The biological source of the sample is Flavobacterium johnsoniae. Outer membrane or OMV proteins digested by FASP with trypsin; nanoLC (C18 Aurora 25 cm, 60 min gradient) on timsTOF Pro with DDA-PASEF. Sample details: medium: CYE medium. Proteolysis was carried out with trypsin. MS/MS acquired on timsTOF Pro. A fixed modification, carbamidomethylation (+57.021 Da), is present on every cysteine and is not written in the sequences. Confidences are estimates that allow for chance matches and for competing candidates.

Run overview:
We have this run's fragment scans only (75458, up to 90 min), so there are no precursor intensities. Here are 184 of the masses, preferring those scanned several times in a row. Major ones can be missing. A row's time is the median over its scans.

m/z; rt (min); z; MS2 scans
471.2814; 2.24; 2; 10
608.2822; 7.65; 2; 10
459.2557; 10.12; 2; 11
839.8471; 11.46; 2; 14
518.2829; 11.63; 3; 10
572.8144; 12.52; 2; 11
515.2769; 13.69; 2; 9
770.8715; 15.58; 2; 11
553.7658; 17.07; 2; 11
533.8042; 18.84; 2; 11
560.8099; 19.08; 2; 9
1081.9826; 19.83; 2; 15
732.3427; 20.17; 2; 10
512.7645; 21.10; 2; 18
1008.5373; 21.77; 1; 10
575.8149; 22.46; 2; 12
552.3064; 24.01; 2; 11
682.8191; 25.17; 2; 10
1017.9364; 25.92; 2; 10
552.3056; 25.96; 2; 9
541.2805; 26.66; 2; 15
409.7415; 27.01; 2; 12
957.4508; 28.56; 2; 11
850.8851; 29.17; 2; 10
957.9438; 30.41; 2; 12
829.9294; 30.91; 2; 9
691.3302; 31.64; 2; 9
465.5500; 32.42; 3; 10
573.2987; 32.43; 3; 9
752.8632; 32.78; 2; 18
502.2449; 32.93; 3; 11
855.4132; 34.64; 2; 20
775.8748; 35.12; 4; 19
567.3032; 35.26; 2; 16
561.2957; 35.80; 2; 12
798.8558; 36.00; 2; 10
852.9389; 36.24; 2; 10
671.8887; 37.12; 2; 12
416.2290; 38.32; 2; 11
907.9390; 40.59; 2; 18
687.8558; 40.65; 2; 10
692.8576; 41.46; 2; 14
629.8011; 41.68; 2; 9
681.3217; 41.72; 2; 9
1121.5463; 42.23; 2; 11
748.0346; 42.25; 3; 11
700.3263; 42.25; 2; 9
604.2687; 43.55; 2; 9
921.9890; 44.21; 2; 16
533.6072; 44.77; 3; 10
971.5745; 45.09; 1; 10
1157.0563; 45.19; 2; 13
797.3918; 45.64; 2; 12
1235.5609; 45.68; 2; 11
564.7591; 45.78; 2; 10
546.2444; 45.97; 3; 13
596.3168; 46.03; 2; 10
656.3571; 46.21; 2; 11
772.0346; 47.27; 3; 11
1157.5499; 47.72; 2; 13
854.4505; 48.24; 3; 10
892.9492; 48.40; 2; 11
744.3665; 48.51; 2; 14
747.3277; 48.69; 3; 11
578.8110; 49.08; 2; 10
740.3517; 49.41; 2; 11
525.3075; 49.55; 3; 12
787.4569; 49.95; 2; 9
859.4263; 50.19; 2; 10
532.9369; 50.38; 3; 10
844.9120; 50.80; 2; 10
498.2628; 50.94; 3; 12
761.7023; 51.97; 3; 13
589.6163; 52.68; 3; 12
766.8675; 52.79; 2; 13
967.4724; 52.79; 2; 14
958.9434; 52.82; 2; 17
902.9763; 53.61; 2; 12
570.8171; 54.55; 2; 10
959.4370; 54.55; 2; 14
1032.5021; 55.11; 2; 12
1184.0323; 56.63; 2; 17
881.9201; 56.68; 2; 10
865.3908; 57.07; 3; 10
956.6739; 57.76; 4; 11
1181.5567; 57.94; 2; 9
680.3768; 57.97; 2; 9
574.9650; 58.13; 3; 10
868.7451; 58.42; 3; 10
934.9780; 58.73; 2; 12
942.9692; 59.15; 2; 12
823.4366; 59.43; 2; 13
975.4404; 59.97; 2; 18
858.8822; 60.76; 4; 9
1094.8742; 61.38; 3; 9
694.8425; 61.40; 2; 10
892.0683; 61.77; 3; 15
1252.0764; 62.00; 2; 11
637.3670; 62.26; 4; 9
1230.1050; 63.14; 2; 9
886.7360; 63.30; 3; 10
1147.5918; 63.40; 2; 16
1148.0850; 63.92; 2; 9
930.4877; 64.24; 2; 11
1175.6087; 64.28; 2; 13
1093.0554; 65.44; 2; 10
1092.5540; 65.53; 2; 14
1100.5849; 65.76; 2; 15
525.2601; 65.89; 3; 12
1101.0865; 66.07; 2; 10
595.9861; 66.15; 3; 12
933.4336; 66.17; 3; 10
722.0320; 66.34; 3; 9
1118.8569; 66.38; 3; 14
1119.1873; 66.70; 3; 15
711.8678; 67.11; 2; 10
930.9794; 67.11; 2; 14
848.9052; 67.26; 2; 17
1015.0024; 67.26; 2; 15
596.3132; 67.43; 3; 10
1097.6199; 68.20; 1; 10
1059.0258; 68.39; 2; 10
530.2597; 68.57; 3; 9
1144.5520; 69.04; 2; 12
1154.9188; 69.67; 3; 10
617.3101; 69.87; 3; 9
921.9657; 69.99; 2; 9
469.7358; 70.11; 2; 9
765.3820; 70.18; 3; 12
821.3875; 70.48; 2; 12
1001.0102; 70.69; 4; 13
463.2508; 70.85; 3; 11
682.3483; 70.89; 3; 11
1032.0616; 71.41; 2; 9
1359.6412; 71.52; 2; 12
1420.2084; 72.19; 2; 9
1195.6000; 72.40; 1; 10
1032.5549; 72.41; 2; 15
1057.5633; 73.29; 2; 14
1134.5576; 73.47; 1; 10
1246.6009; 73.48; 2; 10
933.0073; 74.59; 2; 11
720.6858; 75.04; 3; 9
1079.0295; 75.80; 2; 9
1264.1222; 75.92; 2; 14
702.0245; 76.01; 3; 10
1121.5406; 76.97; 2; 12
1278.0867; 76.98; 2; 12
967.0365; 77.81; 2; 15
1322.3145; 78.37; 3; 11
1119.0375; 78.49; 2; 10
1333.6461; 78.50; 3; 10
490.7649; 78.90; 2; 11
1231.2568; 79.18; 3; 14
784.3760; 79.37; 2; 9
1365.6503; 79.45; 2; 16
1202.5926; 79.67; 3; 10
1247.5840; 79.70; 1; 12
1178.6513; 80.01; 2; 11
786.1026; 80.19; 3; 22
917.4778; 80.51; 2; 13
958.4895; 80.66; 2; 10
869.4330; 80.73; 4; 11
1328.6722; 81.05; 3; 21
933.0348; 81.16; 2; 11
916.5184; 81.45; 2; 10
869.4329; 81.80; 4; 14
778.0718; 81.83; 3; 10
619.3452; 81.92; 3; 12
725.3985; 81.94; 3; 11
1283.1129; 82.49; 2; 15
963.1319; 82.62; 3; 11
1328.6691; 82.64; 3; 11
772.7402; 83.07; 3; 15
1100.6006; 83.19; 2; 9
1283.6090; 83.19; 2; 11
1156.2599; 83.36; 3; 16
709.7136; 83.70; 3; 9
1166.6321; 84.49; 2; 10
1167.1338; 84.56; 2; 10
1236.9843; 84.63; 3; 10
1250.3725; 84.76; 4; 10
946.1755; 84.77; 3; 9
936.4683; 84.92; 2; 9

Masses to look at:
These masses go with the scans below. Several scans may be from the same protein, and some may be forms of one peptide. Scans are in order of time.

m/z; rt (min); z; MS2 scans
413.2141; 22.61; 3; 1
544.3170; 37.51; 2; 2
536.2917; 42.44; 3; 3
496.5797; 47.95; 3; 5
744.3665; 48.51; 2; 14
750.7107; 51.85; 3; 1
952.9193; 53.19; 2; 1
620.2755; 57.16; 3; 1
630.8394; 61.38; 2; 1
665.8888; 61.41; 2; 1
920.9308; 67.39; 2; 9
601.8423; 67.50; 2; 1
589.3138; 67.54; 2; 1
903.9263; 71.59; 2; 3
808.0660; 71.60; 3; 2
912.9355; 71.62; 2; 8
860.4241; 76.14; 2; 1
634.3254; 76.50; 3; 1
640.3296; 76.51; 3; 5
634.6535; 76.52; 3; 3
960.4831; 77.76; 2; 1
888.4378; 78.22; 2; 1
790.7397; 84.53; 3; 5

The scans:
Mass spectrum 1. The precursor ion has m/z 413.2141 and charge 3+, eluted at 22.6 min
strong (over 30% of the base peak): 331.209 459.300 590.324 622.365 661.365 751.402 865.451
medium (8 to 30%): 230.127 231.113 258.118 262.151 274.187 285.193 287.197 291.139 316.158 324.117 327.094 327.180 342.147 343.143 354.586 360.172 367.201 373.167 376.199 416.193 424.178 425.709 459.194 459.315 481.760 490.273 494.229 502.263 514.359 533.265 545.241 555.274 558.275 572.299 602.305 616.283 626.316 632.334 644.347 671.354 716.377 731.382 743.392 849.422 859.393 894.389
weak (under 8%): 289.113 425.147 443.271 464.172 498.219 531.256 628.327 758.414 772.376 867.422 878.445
Peak assignments: y3 = 331.209, y4 = 459.300, y7 = 865.451, y5 = 622.365, y6 = 751.402, y8++ = 481.760, y2 = 274.187, y6-H2O++ = 367.201, internal-KGV = 285.193, b5 = 616.283
Best candidate: QFPNEYKGVR (confident)
Protein: RagB/SusD domain protein (Fjoh_4558, A5FB66)

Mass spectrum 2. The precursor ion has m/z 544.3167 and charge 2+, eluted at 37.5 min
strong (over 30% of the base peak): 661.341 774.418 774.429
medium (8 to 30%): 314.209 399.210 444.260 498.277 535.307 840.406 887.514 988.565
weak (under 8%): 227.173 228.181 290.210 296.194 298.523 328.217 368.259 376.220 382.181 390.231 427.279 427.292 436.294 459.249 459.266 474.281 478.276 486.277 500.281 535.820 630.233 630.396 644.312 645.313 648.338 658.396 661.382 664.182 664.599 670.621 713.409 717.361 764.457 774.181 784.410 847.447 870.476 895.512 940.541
Peak assignments: y5 = 661.341, y6 = 774.429, y4 = 498.277, y8 = 988.565, y7 = 887.514, b3 = 314.209, y7++ = 444.260, precursor-H2O++ = 535.307, y3 = 399.210, y7-NH3 = 870.476, b3-H2O = 296.194, y3-NH3 = 382.181, y8-NH3++ = 486.277, b4 = 427.292, y5-NH3 = 644.312, b8-H2O = 895.512
Best candidate: VTILYVSHR (confident)
Protein: ABC transporter related (Fjoh_2622, A5FGL8)

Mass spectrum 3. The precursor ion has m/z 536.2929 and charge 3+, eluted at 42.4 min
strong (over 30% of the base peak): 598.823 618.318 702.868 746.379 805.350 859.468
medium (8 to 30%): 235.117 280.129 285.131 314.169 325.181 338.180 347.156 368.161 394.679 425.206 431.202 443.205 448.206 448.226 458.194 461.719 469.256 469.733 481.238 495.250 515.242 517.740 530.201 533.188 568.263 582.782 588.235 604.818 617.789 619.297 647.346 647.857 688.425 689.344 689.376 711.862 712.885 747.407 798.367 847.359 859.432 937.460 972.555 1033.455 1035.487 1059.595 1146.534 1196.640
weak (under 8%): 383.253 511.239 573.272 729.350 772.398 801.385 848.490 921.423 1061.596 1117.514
Peak assignments: y12-H2O++ = 702.868, y10++ = 598.823, b3 = 314.169, y8 = 972.555, y6 = 688.425, y12++ = 711.862, y9 = 1059.595, b10++ = 568.263, y11++ = 647.346, b11++ = 617.789, y10 = 1196.640, b10-H2O = 1117.514
Best candidate: AIEPHSFHESVLIK (confident)
Protein: ABC transporter related (Fjoh_2622, A5FGL8)

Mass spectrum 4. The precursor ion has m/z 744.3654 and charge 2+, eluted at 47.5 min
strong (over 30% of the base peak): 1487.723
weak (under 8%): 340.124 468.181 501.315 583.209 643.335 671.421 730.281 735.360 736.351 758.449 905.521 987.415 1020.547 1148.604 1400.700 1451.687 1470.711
Peak assignments: precursor = 1487.723, y12++ = 643.335, y10 = 1020.547, y11 = 1148.604, y5 = 501.315, b4 = 468.181, b5 = 583.209, y8 = 758.449, y7 = 671.421, y9 = 905.521, b3 = 340.124, b6 = 730.281, precursor-H2O++ = 735.360, b9 = 987.415, y13 = 1400.700
Best candidate: SDHQDFSGIGAVVR (confident)
Protein: RagB/SusD domain protein (Fjoh_4558, A5FB66)

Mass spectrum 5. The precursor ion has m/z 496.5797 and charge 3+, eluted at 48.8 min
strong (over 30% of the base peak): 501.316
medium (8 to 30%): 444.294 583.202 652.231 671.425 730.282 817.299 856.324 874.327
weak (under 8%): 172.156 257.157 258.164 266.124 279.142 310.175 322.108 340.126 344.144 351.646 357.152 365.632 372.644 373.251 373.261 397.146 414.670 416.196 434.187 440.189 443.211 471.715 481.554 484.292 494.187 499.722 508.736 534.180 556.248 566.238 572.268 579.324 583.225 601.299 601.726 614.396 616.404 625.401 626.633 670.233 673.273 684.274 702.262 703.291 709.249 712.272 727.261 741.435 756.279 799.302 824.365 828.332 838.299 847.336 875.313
The same neutral mass as scan 4, in a different charge state. Shared peaks include scan 4's b3, b5, b6, y5 and y7.
Peak assignments: y5 = 501.316, b8 = 874.327, b5 = 583.202, b6 = 730.282, b8-H2O = 856.324, y4 = 444.294, y7 = 671.425, b7 = 817.299, y6 = 614.396, y3 = 373.251, b3 = 340.126, y5-NH3 = 484.292, y8-NH3 = 741.435, y2-NH3 = 257.157, b7-H2O = 799.302, b6-H2O = 712.272, internal-HQ = 266.124
Best candidate: SDHQDFSGIGAVVR (confident)
Protein: RagB/SusD domain protein (Fjoh_4558, A5FB66)

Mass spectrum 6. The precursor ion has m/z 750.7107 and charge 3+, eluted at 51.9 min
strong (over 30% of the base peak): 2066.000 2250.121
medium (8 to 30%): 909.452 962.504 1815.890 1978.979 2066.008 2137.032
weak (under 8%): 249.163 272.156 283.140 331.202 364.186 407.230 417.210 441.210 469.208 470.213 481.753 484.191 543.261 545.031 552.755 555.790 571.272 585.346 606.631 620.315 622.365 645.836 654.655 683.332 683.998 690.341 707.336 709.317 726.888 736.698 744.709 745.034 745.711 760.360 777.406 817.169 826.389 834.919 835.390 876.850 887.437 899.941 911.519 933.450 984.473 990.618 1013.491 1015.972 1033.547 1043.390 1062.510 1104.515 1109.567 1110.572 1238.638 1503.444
Peak assignments: precursor = 2250.121, y17 = 2066.000, y15 = 1815.890, y18 = 2137.032, y8 = 962.504, y16 = 1978.979, y13++ = 777.406, y14++ = 834.919, y12++ = 726.888, precursor-H2O+++ = 744.709, b4-H2O = 417.210, y8++ = 481.753, y15-NH3++ = 899.941, b10++ = 571.272, precursor-NH3+++ = 745.034, y5 = 622.365, b3 = 272.156, b9 = 1013.491, internal-ASYF = 469.208, y9 = 1109.567
Best candidate: LASYFDTSKQFPNEYKGVR (possible); alternatively IASYFDTSKQFPNEYKGVR (possible)
Protein: RagB/SusD domain protein (Fjoh_4558, A5FB66)

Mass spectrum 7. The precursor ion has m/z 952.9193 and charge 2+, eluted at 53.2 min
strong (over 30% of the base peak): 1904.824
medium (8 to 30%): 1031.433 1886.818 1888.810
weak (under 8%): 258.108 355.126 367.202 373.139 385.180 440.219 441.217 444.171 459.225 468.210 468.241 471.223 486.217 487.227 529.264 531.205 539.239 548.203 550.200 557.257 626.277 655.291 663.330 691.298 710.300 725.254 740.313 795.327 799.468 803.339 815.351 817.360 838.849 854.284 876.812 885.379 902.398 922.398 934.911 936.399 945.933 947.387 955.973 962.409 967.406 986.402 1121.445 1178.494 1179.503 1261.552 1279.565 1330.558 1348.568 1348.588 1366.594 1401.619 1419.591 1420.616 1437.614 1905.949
Peak assignments: precursor = 1904.824, y9 = 1031.433, b5-H2O = 468.210, y12 = 1348.568, b6 = 557.257, y10 M+1 = 1179.503, y10 = 1178.494, y15++ = 803.339, b6-H2O = 539.239, b7 = 626.277, y8-NH3 = 885.379, y12-H2O = 1330.558, b5 = 486.217, a6 = 529.264, y13-H2O = 1401.619, y11-H2O = 1261.552, y13 = 1419.591, internal-AGE = 258.108, y16++ = 838.849, y4 = 468.241, y11 = 1279.565, y3 = 367.202, y13++ = 710.300, y7 = 815.351, y8 = 902.398
Best candidate: IDAGEAS[Dehydrated]TFESTDMTGYK (possible); alternatively IDAGEAST[Dehydrated]FESTDMTGYK (possible)
Protein: RagB/SusD domain protein (Fjoh_4558, A5FB66)

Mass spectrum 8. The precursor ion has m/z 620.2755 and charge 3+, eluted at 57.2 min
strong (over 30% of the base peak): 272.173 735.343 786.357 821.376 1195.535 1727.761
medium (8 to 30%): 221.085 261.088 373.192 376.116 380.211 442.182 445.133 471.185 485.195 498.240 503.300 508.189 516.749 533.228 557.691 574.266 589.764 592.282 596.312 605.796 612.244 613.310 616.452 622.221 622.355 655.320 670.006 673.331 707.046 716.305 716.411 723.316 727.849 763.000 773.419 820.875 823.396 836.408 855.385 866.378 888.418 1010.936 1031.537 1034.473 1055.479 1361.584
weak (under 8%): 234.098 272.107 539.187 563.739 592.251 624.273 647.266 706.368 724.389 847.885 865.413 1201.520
Peak assignments: y2 = 272.173, y6 = 735.343, y15 = 1727.761, y14++ M+1 = 821.376, y14++ = 820.875, y15-H2O++ = 855.385, y12++ = 727.849, internal-DME = 376.116, y4-NH3 = 498.240, b3-H2O = 272.107
Best candidate: MSADMESIMKGYQDPR (probable)
Protein: RagB/SusD domain protein (Fjoh_4558, A5FB66)

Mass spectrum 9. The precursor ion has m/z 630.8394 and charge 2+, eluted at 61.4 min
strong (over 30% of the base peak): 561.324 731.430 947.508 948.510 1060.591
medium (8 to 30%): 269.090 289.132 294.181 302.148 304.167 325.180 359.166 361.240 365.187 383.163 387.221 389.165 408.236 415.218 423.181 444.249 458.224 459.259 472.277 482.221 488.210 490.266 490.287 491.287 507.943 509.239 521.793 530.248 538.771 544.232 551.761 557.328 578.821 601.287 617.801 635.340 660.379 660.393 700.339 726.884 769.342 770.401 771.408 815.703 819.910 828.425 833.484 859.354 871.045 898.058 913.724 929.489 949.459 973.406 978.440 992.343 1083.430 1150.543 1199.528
Peak assignments: y5 = 561.324, y10 = 1060.591, y7 = 731.430, y9 = 947.508, b5 = 530.248, y6 = 660.393, y3 = 361.240, y10-H2O++ = 521.793, y9-H2O = 929.489, b6 = 601.287, internal-AELT = 415.218, y4-H2O = 472.277, y4 = 490.287
Best candidate: AELDTAVAELTK (confident)
Protein: RagB/SusD domain protein (Fjoh_4558, A5FB66)

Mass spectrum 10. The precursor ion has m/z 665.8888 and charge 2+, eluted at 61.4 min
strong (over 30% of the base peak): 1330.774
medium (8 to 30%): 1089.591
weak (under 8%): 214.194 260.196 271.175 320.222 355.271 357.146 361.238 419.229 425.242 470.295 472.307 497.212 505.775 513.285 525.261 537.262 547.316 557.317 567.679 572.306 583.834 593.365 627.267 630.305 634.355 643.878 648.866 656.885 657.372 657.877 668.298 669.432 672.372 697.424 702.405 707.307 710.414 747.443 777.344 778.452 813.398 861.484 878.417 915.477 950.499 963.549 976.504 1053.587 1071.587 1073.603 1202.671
Peak assignments: precursor = 1330.774, y9 = 1089.591, y8 = 976.504, y5 = 634.355, y7 = 861.484, y10 = 1202.671, b4 = 470.295, b9 = 1071.587, precursor-H2O++ = 656.885, y4 = 547.316, b3 = 355.271, y2 = 260.196, y3 = 361.238, y6 = 747.443, b9-H2O = 1053.587, a2 = 214.194, precursor-NH3++ = 657.372, a6 = 669.432, b10-H2O++ = 583.834, b6 = 697.424
Best candidate: KIIDNISWTIK (possible); alternatively KILDNISWTIK (possible)
Protein: ABC transporter related (Fjoh_2622, A5FGL8)

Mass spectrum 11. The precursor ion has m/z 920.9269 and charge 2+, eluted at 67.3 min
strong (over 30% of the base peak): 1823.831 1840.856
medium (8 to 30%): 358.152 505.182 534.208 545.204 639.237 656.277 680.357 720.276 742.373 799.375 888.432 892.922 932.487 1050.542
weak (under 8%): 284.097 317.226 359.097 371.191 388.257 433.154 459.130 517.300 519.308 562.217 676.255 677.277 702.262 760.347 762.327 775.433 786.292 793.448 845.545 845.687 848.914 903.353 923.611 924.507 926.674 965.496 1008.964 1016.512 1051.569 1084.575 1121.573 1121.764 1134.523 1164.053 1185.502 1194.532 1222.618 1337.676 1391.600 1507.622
Peak assignments: precursor = 1840.856, a5 = 534.208, y15++ = 799.375, y9 = 1050.542, b7 = 720.276, b4 = 505.182, y6 = 680.357, b7-CH4SO = 656.277, b3 = 358.152, y5 = 517.300, b7-H2O = 702.262, y10 = 1121.573, y4 = 388.257, y7 = 793.448, y7-H2O = 775.433, b5 = 562.217, y11 = 1222.618, b14-NH3 = 1507.622, internal-QEL = 371.191
Best candidate: GWNM[Oxidation]GGTAQELYEAGIK (confident)
Protein: RagB/SusD domain protein (Fjoh_4558, A5FB66)

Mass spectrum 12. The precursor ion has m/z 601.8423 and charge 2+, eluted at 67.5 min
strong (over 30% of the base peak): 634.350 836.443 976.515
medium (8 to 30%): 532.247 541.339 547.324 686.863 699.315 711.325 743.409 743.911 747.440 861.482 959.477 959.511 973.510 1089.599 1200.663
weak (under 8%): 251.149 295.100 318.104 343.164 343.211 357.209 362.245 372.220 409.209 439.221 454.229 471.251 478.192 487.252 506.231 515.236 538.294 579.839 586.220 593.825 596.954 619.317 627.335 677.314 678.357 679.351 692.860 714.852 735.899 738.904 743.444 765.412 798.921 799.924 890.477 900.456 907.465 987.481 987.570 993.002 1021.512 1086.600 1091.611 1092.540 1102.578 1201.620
Peak assignments: y8 = 976.515, y5 = 634.350, y9 = 1089.599, y6 = 747.440, y7 = 861.482, y4 = 547.324, y8-NH3 = 959.477, b4-NH3 = 439.221, internal-IDN = 343.164
Best candidate: IIDNISWTIK (possible); alternatively ILDNISWTIK (possible)
Protein: ABC transporter related (Fjoh_2622, A5FGL8)
Likely interfering peptide: MGELTANLHAYIDQVK (3+), giving b5 = 532.247, y6 = 765.412, y8 = 973.510, y9 = 1086.600

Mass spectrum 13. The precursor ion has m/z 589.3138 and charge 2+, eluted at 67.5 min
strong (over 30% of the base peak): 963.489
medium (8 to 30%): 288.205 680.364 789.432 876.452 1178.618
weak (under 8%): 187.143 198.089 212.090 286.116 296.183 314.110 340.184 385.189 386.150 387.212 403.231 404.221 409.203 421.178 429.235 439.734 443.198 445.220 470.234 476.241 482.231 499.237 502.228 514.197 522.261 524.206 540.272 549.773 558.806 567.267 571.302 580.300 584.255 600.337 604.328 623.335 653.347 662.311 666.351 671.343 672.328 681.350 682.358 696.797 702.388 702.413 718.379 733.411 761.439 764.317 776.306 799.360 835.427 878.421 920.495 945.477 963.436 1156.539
Peak assignments: y8 = 963.489, y7 = 876.452, y6 = 789.432, y2 = 288.205, y5 = 702.388, y3 = 403.231, internal-SWLD = 502.228, y8-H2O = 945.477, precursor-H2O++ = 580.300, b5 = 476.241, b6 = 662.311, a2 = 187.143
Best candidate: TISSSWLDIR (confident)
Protein: RagB/SusD domain protein (Fjoh_4558, A5FB66)

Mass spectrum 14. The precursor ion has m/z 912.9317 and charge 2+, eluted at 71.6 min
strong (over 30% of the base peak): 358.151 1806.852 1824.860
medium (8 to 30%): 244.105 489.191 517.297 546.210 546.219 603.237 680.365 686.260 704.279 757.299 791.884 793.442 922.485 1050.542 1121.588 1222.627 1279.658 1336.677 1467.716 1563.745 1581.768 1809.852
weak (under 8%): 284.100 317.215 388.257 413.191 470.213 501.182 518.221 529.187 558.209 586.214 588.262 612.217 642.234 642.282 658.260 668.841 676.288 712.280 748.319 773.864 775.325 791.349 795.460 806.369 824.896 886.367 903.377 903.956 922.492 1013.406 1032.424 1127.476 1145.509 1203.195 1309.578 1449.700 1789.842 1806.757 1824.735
Relative to scan 11, the neutral mass is about 15.99 Da lighter. Recurring here: scan 11's b3, y4, y5, y6, y7, y9, y10 and y11. Shifted by that mass: that scan's b4 to 489.191, b7 to 704.279.
Peak assignments: precursor = 1824.860, b3 = 358.151, y13 = 1336.677, y6 = 680.365, y10 = 1121.588, y5 = 517.297, y9 = 1050.542, y14 = 1467.716, y7 = 793.442, b7-H2O = 686.260, b8-H2O = 757.299, b4 = 489.191, b2 = 244.105, y8 = 922.485, b6 = 603.237, y15 = 1581.768, b5 = 546.210, y11 = 1222.627, y12 = 1279.658, b7 = 704.279, y15-H2O = 1563.745, b8 = 775.325, b9 = 903.377, b11 = 1145.509, y14-H2O = 1449.700, b10 = 1032.424, b6-NH3 = 586.214, b5-NH3 = 529.187, a5 = 518.221, b11-H2O = 1127.476, y3 = 317.215, b9-NH3 = 886.367, y13++ = 668.841, y4 = 388.257, a7 = 676.288
Best candidate: GWNMGGTAQELYEAGIK (confident)
Protein: RagB/SusD domain protein (Fjoh_4558, A5FB66)

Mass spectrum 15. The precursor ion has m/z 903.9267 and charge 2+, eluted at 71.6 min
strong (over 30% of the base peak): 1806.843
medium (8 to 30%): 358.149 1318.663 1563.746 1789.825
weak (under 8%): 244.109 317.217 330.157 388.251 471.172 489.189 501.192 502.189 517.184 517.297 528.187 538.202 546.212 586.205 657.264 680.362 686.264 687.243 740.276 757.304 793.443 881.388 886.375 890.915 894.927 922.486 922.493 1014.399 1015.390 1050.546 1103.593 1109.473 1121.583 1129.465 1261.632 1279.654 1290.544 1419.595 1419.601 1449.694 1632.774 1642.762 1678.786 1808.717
Compared with scan 14, the neutral mass is about 18.01 Da lighter. Recurring here: that scan's y3, y4, y5, y6, y7, y8, y9 and y10. Shifted by that mass: scan 14's b7 to 686.264, b8 to 757.304, b10 to 1014.399, y12 to 1261.632, y13 to 1318.663.
Peak assignments: precursor = 1806.843, b3 = 358.149, y13 = 1318.663, y15 = 1563.746, y6 = 680.362, y7 = 793.443, y10 = 1121.583, y5 = 517.297, y14 = 1449.694, y3 = 317.217, y12 = 1261.632, y8 = 922.486, y9 = 1050.546, b8-NH3 = 740.276, y4 = 388.251, b2 = 244.109, b4 = 489.189, b8 = 757.304, b4-H2O = 471.172, b5 = 546.212, b6-NH3 = 586.205, b7 = 686.264, precursor-H2O++ = 894.927, b12 = 1290.544, a3 = 330.157, b11-H2O = 1109.473, b10 = 1014.399, b13 = 1419.601
Best candidate: GWNMGGT[Dehydrated]AQELYEAGIK (probable)
Protein: RagB/SusD domain protein (Fjoh_4558, A5FB66)

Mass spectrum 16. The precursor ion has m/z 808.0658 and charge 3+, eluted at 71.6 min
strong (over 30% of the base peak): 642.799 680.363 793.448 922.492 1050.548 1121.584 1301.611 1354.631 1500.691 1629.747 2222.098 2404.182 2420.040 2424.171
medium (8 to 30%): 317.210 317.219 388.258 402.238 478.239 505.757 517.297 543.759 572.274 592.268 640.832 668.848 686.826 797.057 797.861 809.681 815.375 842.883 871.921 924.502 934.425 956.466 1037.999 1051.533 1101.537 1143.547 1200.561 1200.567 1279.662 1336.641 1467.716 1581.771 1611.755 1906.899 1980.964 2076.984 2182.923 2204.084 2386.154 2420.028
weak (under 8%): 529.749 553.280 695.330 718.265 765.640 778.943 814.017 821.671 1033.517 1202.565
Relative to scan 14, this peptide measures about 597.33 Da heavier. Recurring here: that scan's y7, y8, y9, y10, y12, y13++, y14 and y15. Moved by the same mass: that scan's b5 to 1143.547 (b11 here), b6 to 1200.561 (b12 here), b7 to 1301.611 (b13 here), b9 to 1500.691 (b15 here), b10 to 1629.747 (b16 here).
Peak assignments: y6 = 680.363, b14-H2O = 1354.631, y7 = 793.448, b13 = 1301.611, b15 = 1500.691, b16 = 1629.747, y21 = 2222.098, y10 = 1121.584, y8 = 922.492, b13-NH3++ = 642.799, y9 = 1050.548, b9++ = 478.239, b17++ = 871.921, b11++ = 572.274, y21-H2O = 2204.084, b16++ = 815.375, b14++ = 686.826, y14 = 1467.716, y5 = 517.297, y15 = 1581.771, b11 = 1143.547, y18 = 1980.964, y13++ = 668.848, b12 = 1200.561, b16-H2O = 1611.755, b12-NH3++ = 592.268, y3 = 317.219, y12 = 1279.662, y4 = 388.258, b10++ = 543.759, y9-NH3 = 1033.517
Best candidate: AEGALRGWNMGGTAQELYEAGIK (confident)
Protein: RagB/SusD domain protein (Fjoh_4558, A5FB66)

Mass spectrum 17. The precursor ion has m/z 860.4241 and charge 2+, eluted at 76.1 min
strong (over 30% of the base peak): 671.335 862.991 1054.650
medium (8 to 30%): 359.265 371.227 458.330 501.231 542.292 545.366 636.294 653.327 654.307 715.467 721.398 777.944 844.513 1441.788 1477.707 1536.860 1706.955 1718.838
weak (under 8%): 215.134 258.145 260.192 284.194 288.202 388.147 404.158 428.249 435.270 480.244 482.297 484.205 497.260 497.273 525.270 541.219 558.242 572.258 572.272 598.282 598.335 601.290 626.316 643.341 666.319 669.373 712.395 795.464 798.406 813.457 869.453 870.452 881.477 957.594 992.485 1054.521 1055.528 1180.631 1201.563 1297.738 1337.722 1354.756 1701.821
Peak assignments: y12 = 1477.707, y5 = 669.373, y3 = 435.270, y6 = 798.406, y10 = 1201.563, y9 M+1 = 1055.528, y4 = 598.335, y7 = 869.453, b5 = 666.319, y9 = 1054.521, y2 = 288.202, y10++ = 601.290
Best candidate: EIYLM[Oxidation]NAAEAYFLR (probable)
Protein: RagB/SusD domain protein (Fjoh_4558, A5FB66)

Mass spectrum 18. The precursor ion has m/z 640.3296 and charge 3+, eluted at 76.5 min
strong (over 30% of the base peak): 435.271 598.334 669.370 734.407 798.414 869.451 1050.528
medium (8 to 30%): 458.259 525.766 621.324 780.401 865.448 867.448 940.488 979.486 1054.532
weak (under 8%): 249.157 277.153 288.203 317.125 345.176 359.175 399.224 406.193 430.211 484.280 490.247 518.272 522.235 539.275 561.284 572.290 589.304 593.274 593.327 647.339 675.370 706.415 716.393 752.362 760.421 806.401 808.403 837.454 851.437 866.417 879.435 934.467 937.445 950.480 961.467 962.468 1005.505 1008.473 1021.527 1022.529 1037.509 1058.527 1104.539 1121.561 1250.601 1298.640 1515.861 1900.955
Against scan 17, the neutral mass is about 199.13 Da heavier. Recurring here: scan 17's y2, y3, y4, y5, y6, y7 and y9. Moved by the same mass: that scan's b5 to 865.448 (b7 here).
Peak assignments: y6 = 798.414, y5 = 669.370, y4 = 598.334, b6 = 734.407, y7 = 869.451, b9 = 1050.528, y3 = 435.271, b8 = 979.486, b5 = 621.324, y9 = 1054.532, y8 = 940.488, b7 = 865.448, b4 = 458.259, b9++ = 525.766, y6-H2O = 780.401, b8++ = 490.247, b10 = 1121.561, internal-YLMN = 522.235, a6 = 706.415, b3 = 345.176, a9 = 1022.529, a5 = 593.327, internal-EIY = 406.193, internal-MNA = 317.125, y9-NH3 = 1037.509, a7 = 837.454, y2 = 288.203, b10-NH3 = 1104.539, b10++ = 561.284, internal-LMN = 359.175, b11 = 1250.601, b8-NH3 = 962.468, y7-H2O = 851.437, internal-IY-CO = 249.157, internal-LMNA = 430.211, b6-H2O = 716.393, internal-IY = 277.153
Best candidate: SKEIYLMNAAEAYFLR (confident)
Protein: RagB/SusD domain protein (Fjoh_4558, A5FB66)

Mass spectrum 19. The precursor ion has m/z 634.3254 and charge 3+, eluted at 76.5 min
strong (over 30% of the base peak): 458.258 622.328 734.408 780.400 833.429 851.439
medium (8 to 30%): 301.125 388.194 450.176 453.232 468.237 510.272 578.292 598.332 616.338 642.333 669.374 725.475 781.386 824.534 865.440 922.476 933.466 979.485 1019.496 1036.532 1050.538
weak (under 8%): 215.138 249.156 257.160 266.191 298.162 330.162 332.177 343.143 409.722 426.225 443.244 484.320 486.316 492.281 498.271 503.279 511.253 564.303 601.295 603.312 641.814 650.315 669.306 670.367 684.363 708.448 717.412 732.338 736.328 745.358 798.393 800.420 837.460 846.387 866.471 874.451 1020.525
Relative to scan 18, the neutral mass is about 18.01 Da lighter. Shared peaks include that scan's b4, b6, b7, b8, b9, y4 and y5. Moved by the same mass: scan 18's y6 to 780.400, y7 to 851.439, y8 to 922.476, y9 to 1036.532.
Peak assignments: y7 = 851.439, y6 = 780.400, b6 = 734.408, b4 = 458.258, y7-H2O = 833.429, y8 = 922.476, b8 = 979.485, b7 = 865.440, y9 = 1036.532, y5 = 669.374, y8-NH3++ = 453.232, b9 = 1050.538, y4 = 598.332, y9-NH3 = 1019.496, b5-H2O = 603.312, y7++ = 426.225, b14-H2O++ = 798.393
Best candidate: SKEIYLMNAAE[Dehydrated]AYFLR (probable)
Protein: RagB/SusD domain protein (Fjoh_4558, A5FB66)

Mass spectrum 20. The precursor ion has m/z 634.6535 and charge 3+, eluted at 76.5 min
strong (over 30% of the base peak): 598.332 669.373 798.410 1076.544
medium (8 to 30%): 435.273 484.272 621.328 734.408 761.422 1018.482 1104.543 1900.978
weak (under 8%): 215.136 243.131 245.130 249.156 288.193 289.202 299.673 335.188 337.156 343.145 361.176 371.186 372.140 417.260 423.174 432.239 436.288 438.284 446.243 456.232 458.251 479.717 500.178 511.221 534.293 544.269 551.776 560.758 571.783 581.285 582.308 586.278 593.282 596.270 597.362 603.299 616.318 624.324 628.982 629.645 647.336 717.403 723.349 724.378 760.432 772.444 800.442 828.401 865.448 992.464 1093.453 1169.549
Peak assignments: y5 = 669.373, y4 = 598.332, y6 = 798.410, a10 = 1076.544, b5 = 621.328, b10 = 1104.543, y3 = 435.273, b6 = 734.408, internal-KEIY = 534.293, b7 = 865.448, y4++ = 299.673, precursor-NH3+++ = 628.982, y5++ = 335.188, y3-H2O = 417.260, internal-LM = 245.130, internal-EAYF = 511.221, b10-NH3++ = 544.269
Best candidate: SKEIYLMN[Ammonia-loss]AAEAYFLR (possible)
Protein: RagB/SusD domain protein (Fjoh_4558, A5FB66), if the peptide is right

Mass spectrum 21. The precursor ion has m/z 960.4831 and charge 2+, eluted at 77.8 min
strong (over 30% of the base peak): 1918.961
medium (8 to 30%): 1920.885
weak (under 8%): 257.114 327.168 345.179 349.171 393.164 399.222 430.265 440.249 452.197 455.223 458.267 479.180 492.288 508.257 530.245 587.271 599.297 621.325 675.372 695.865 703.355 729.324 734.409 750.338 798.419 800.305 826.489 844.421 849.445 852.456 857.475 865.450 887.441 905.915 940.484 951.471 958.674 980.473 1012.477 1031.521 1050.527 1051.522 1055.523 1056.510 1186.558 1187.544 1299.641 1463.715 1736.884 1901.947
Compared with scan 18, this peptide measures about 0.98 Da heavier. The peaks in common include scan 18's b3, b4, b5, b6, b7, y6 and y8. Moved by the same mass: that scan's b8 to 980.473, b9 to 1051.522, y9 to 1055.523.
Peak assignments: b5 = 621.325, y10 = 1186.558, b8 = 980.473, b3 = 345.179, b7 = 865.450, y11 = 1299.641, precursor-H2O++ = 951.471, y8 = 940.484, b6 = 734.409, b4 = 458.267, y9 = 1055.523, y6 = 798.419, a4 = 430.265, b9 = 1051.522, y14-NH3++ = 844.421, b4-H2O = 440.249, b3-H2O = 327.168
Best candidate: SKEIYLMN[Deamidated]AAEAYFLR (confident)
Protein: RagB/SusD domain protein (Fjoh_4558, A5FB66)

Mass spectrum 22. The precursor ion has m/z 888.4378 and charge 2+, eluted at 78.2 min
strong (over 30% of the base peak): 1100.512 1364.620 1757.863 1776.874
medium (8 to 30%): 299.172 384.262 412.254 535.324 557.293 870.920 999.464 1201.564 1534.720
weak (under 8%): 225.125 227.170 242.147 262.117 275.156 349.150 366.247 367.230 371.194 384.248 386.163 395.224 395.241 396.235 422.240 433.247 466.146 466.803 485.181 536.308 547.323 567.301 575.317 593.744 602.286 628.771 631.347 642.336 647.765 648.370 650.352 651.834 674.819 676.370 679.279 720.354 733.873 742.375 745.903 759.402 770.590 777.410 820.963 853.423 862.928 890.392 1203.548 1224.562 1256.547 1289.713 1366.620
Peak assignments: y9 = 1100.512, y11 = 1364.620, b4 = 412.254, y8 = 999.464, y10 = 1201.564, y13 = 1534.720, y4 = 535.324, a4 = 384.262, b3 = 299.172, y5 = 650.352, b4-NH3 = 395.224, b2-NH3 = 225.125, b5 = 575.317, b2 = 242.147, b7-H2O = 759.402, a5 = 547.323, b7 = 777.410, y3 = 422.240, b6 = 676.370, a6 = 648.370
Best candidate: QIGIYTTSMMDLFQK (confident)
Protein: ABC transporter related (Fjoh_2622, A5FGL8)

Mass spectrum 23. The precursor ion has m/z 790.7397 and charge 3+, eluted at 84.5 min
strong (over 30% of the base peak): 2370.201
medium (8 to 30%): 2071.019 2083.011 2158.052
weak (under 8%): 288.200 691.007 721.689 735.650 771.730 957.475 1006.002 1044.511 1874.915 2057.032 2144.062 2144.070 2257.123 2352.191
Peak assignments: -
Best candidate: no reliable match

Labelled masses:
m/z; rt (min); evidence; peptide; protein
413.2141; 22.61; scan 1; QFPNEYKGVR; RagB/SusD domain protein (A5FB66)
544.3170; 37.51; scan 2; VTILYVSHR; ABC transporter related (A5FGL8)
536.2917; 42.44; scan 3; AIEPHSFHESVLIK; ABC transporter related (A5FGL8)
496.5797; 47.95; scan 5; SDHQDFSGIGAVVR; RagB/SusD domain protein (A5FB66)
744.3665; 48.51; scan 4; SDHQDFSGIGAVVR; RagB/SusD domain protein (A5FB66)
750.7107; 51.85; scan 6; LASYFDTSKQFPNEYKGVR (I or L uncertain); RagB/SusD domain protein (A5FB66)
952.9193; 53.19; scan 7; IDAGEAS[Dehydrated]TFESTDMTGYK (site uncertain); RagB/SusD domain protein (A5FB66)
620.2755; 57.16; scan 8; MSADMESIMKGYQDPR; RagB/SusD domain protein (A5FB66)
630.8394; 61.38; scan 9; AELDTAVAELTK; RagB/SusD domain protein (A5FB66)
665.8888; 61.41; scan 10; KIIDNISWTIK (I or L uncertain); ABC transporter related (A5FGL8)
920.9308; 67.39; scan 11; GWNM[Oxidation]GGTAQELYEAGIK; RagB/SusD domain protein (A5FB66)
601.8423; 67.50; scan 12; IIDNISWTIK (I or L uncertain); ABC transporter related (A5FGL8)
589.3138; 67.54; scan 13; TISSSWLDIR; RagB/SusD domain protein (A5FB66)
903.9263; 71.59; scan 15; GWNMGGT[Dehydrated]AQELYEAGIK; RagB/SusD domain protein (A5FB66)
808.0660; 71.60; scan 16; AEGALRGWNMGGTAQELYEAGIK; RagB/SusD domain protein (A5FB66)
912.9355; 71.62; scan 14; GWNMGGTAQELYEAGIK; RagB/SusD domain protein (A5FB66)
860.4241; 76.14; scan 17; EIYLM[Oxidation]NAAEAYFLR; RagB/SusD domain protein (A5FB66)
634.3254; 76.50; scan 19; SKEIYLMNAAE[Dehydrated]AYFLR; RagB/SusD domain protein (A5FB66)
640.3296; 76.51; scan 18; SKEIYLMNAAEAYFLR; RagB/SusD domain protein (A5FB66)
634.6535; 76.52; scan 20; SKEIYLMN[Ammonia-loss]AAEAYFLR (only a guess); RagB/SusD domain protein (A5FB66), if the peptide is right
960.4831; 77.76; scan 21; SKEIYLMN[Deamidated]AAEAYFLR; RagB/SusD domain protein (A5FB66)
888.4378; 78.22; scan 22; QIGIYTTSMMDLFQK; ABC transporter related (A5FGL8)
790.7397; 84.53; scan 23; unlabelled; -

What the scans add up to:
- Scans 1, 4, 5, 6, 7, 8, 9, 11, 13, 14, 15, 16, 17, 18, 19 and 21: 11 peptides of RagB/SusD domain protein (Fjoh_4558, A5FB66). These scans cover residues 181-192, 194-211, 275-319 and 328-380 of its 526 residues. Scan 20 may belong here too.
- Scans 2, 3, 10, 12 and 22: 5 peptides of ABC transporter related (Fjoh_2622, A5FGL8). These scans cover residues 171-184, 196-206, 259-273 and 374-382 of its 413 residues.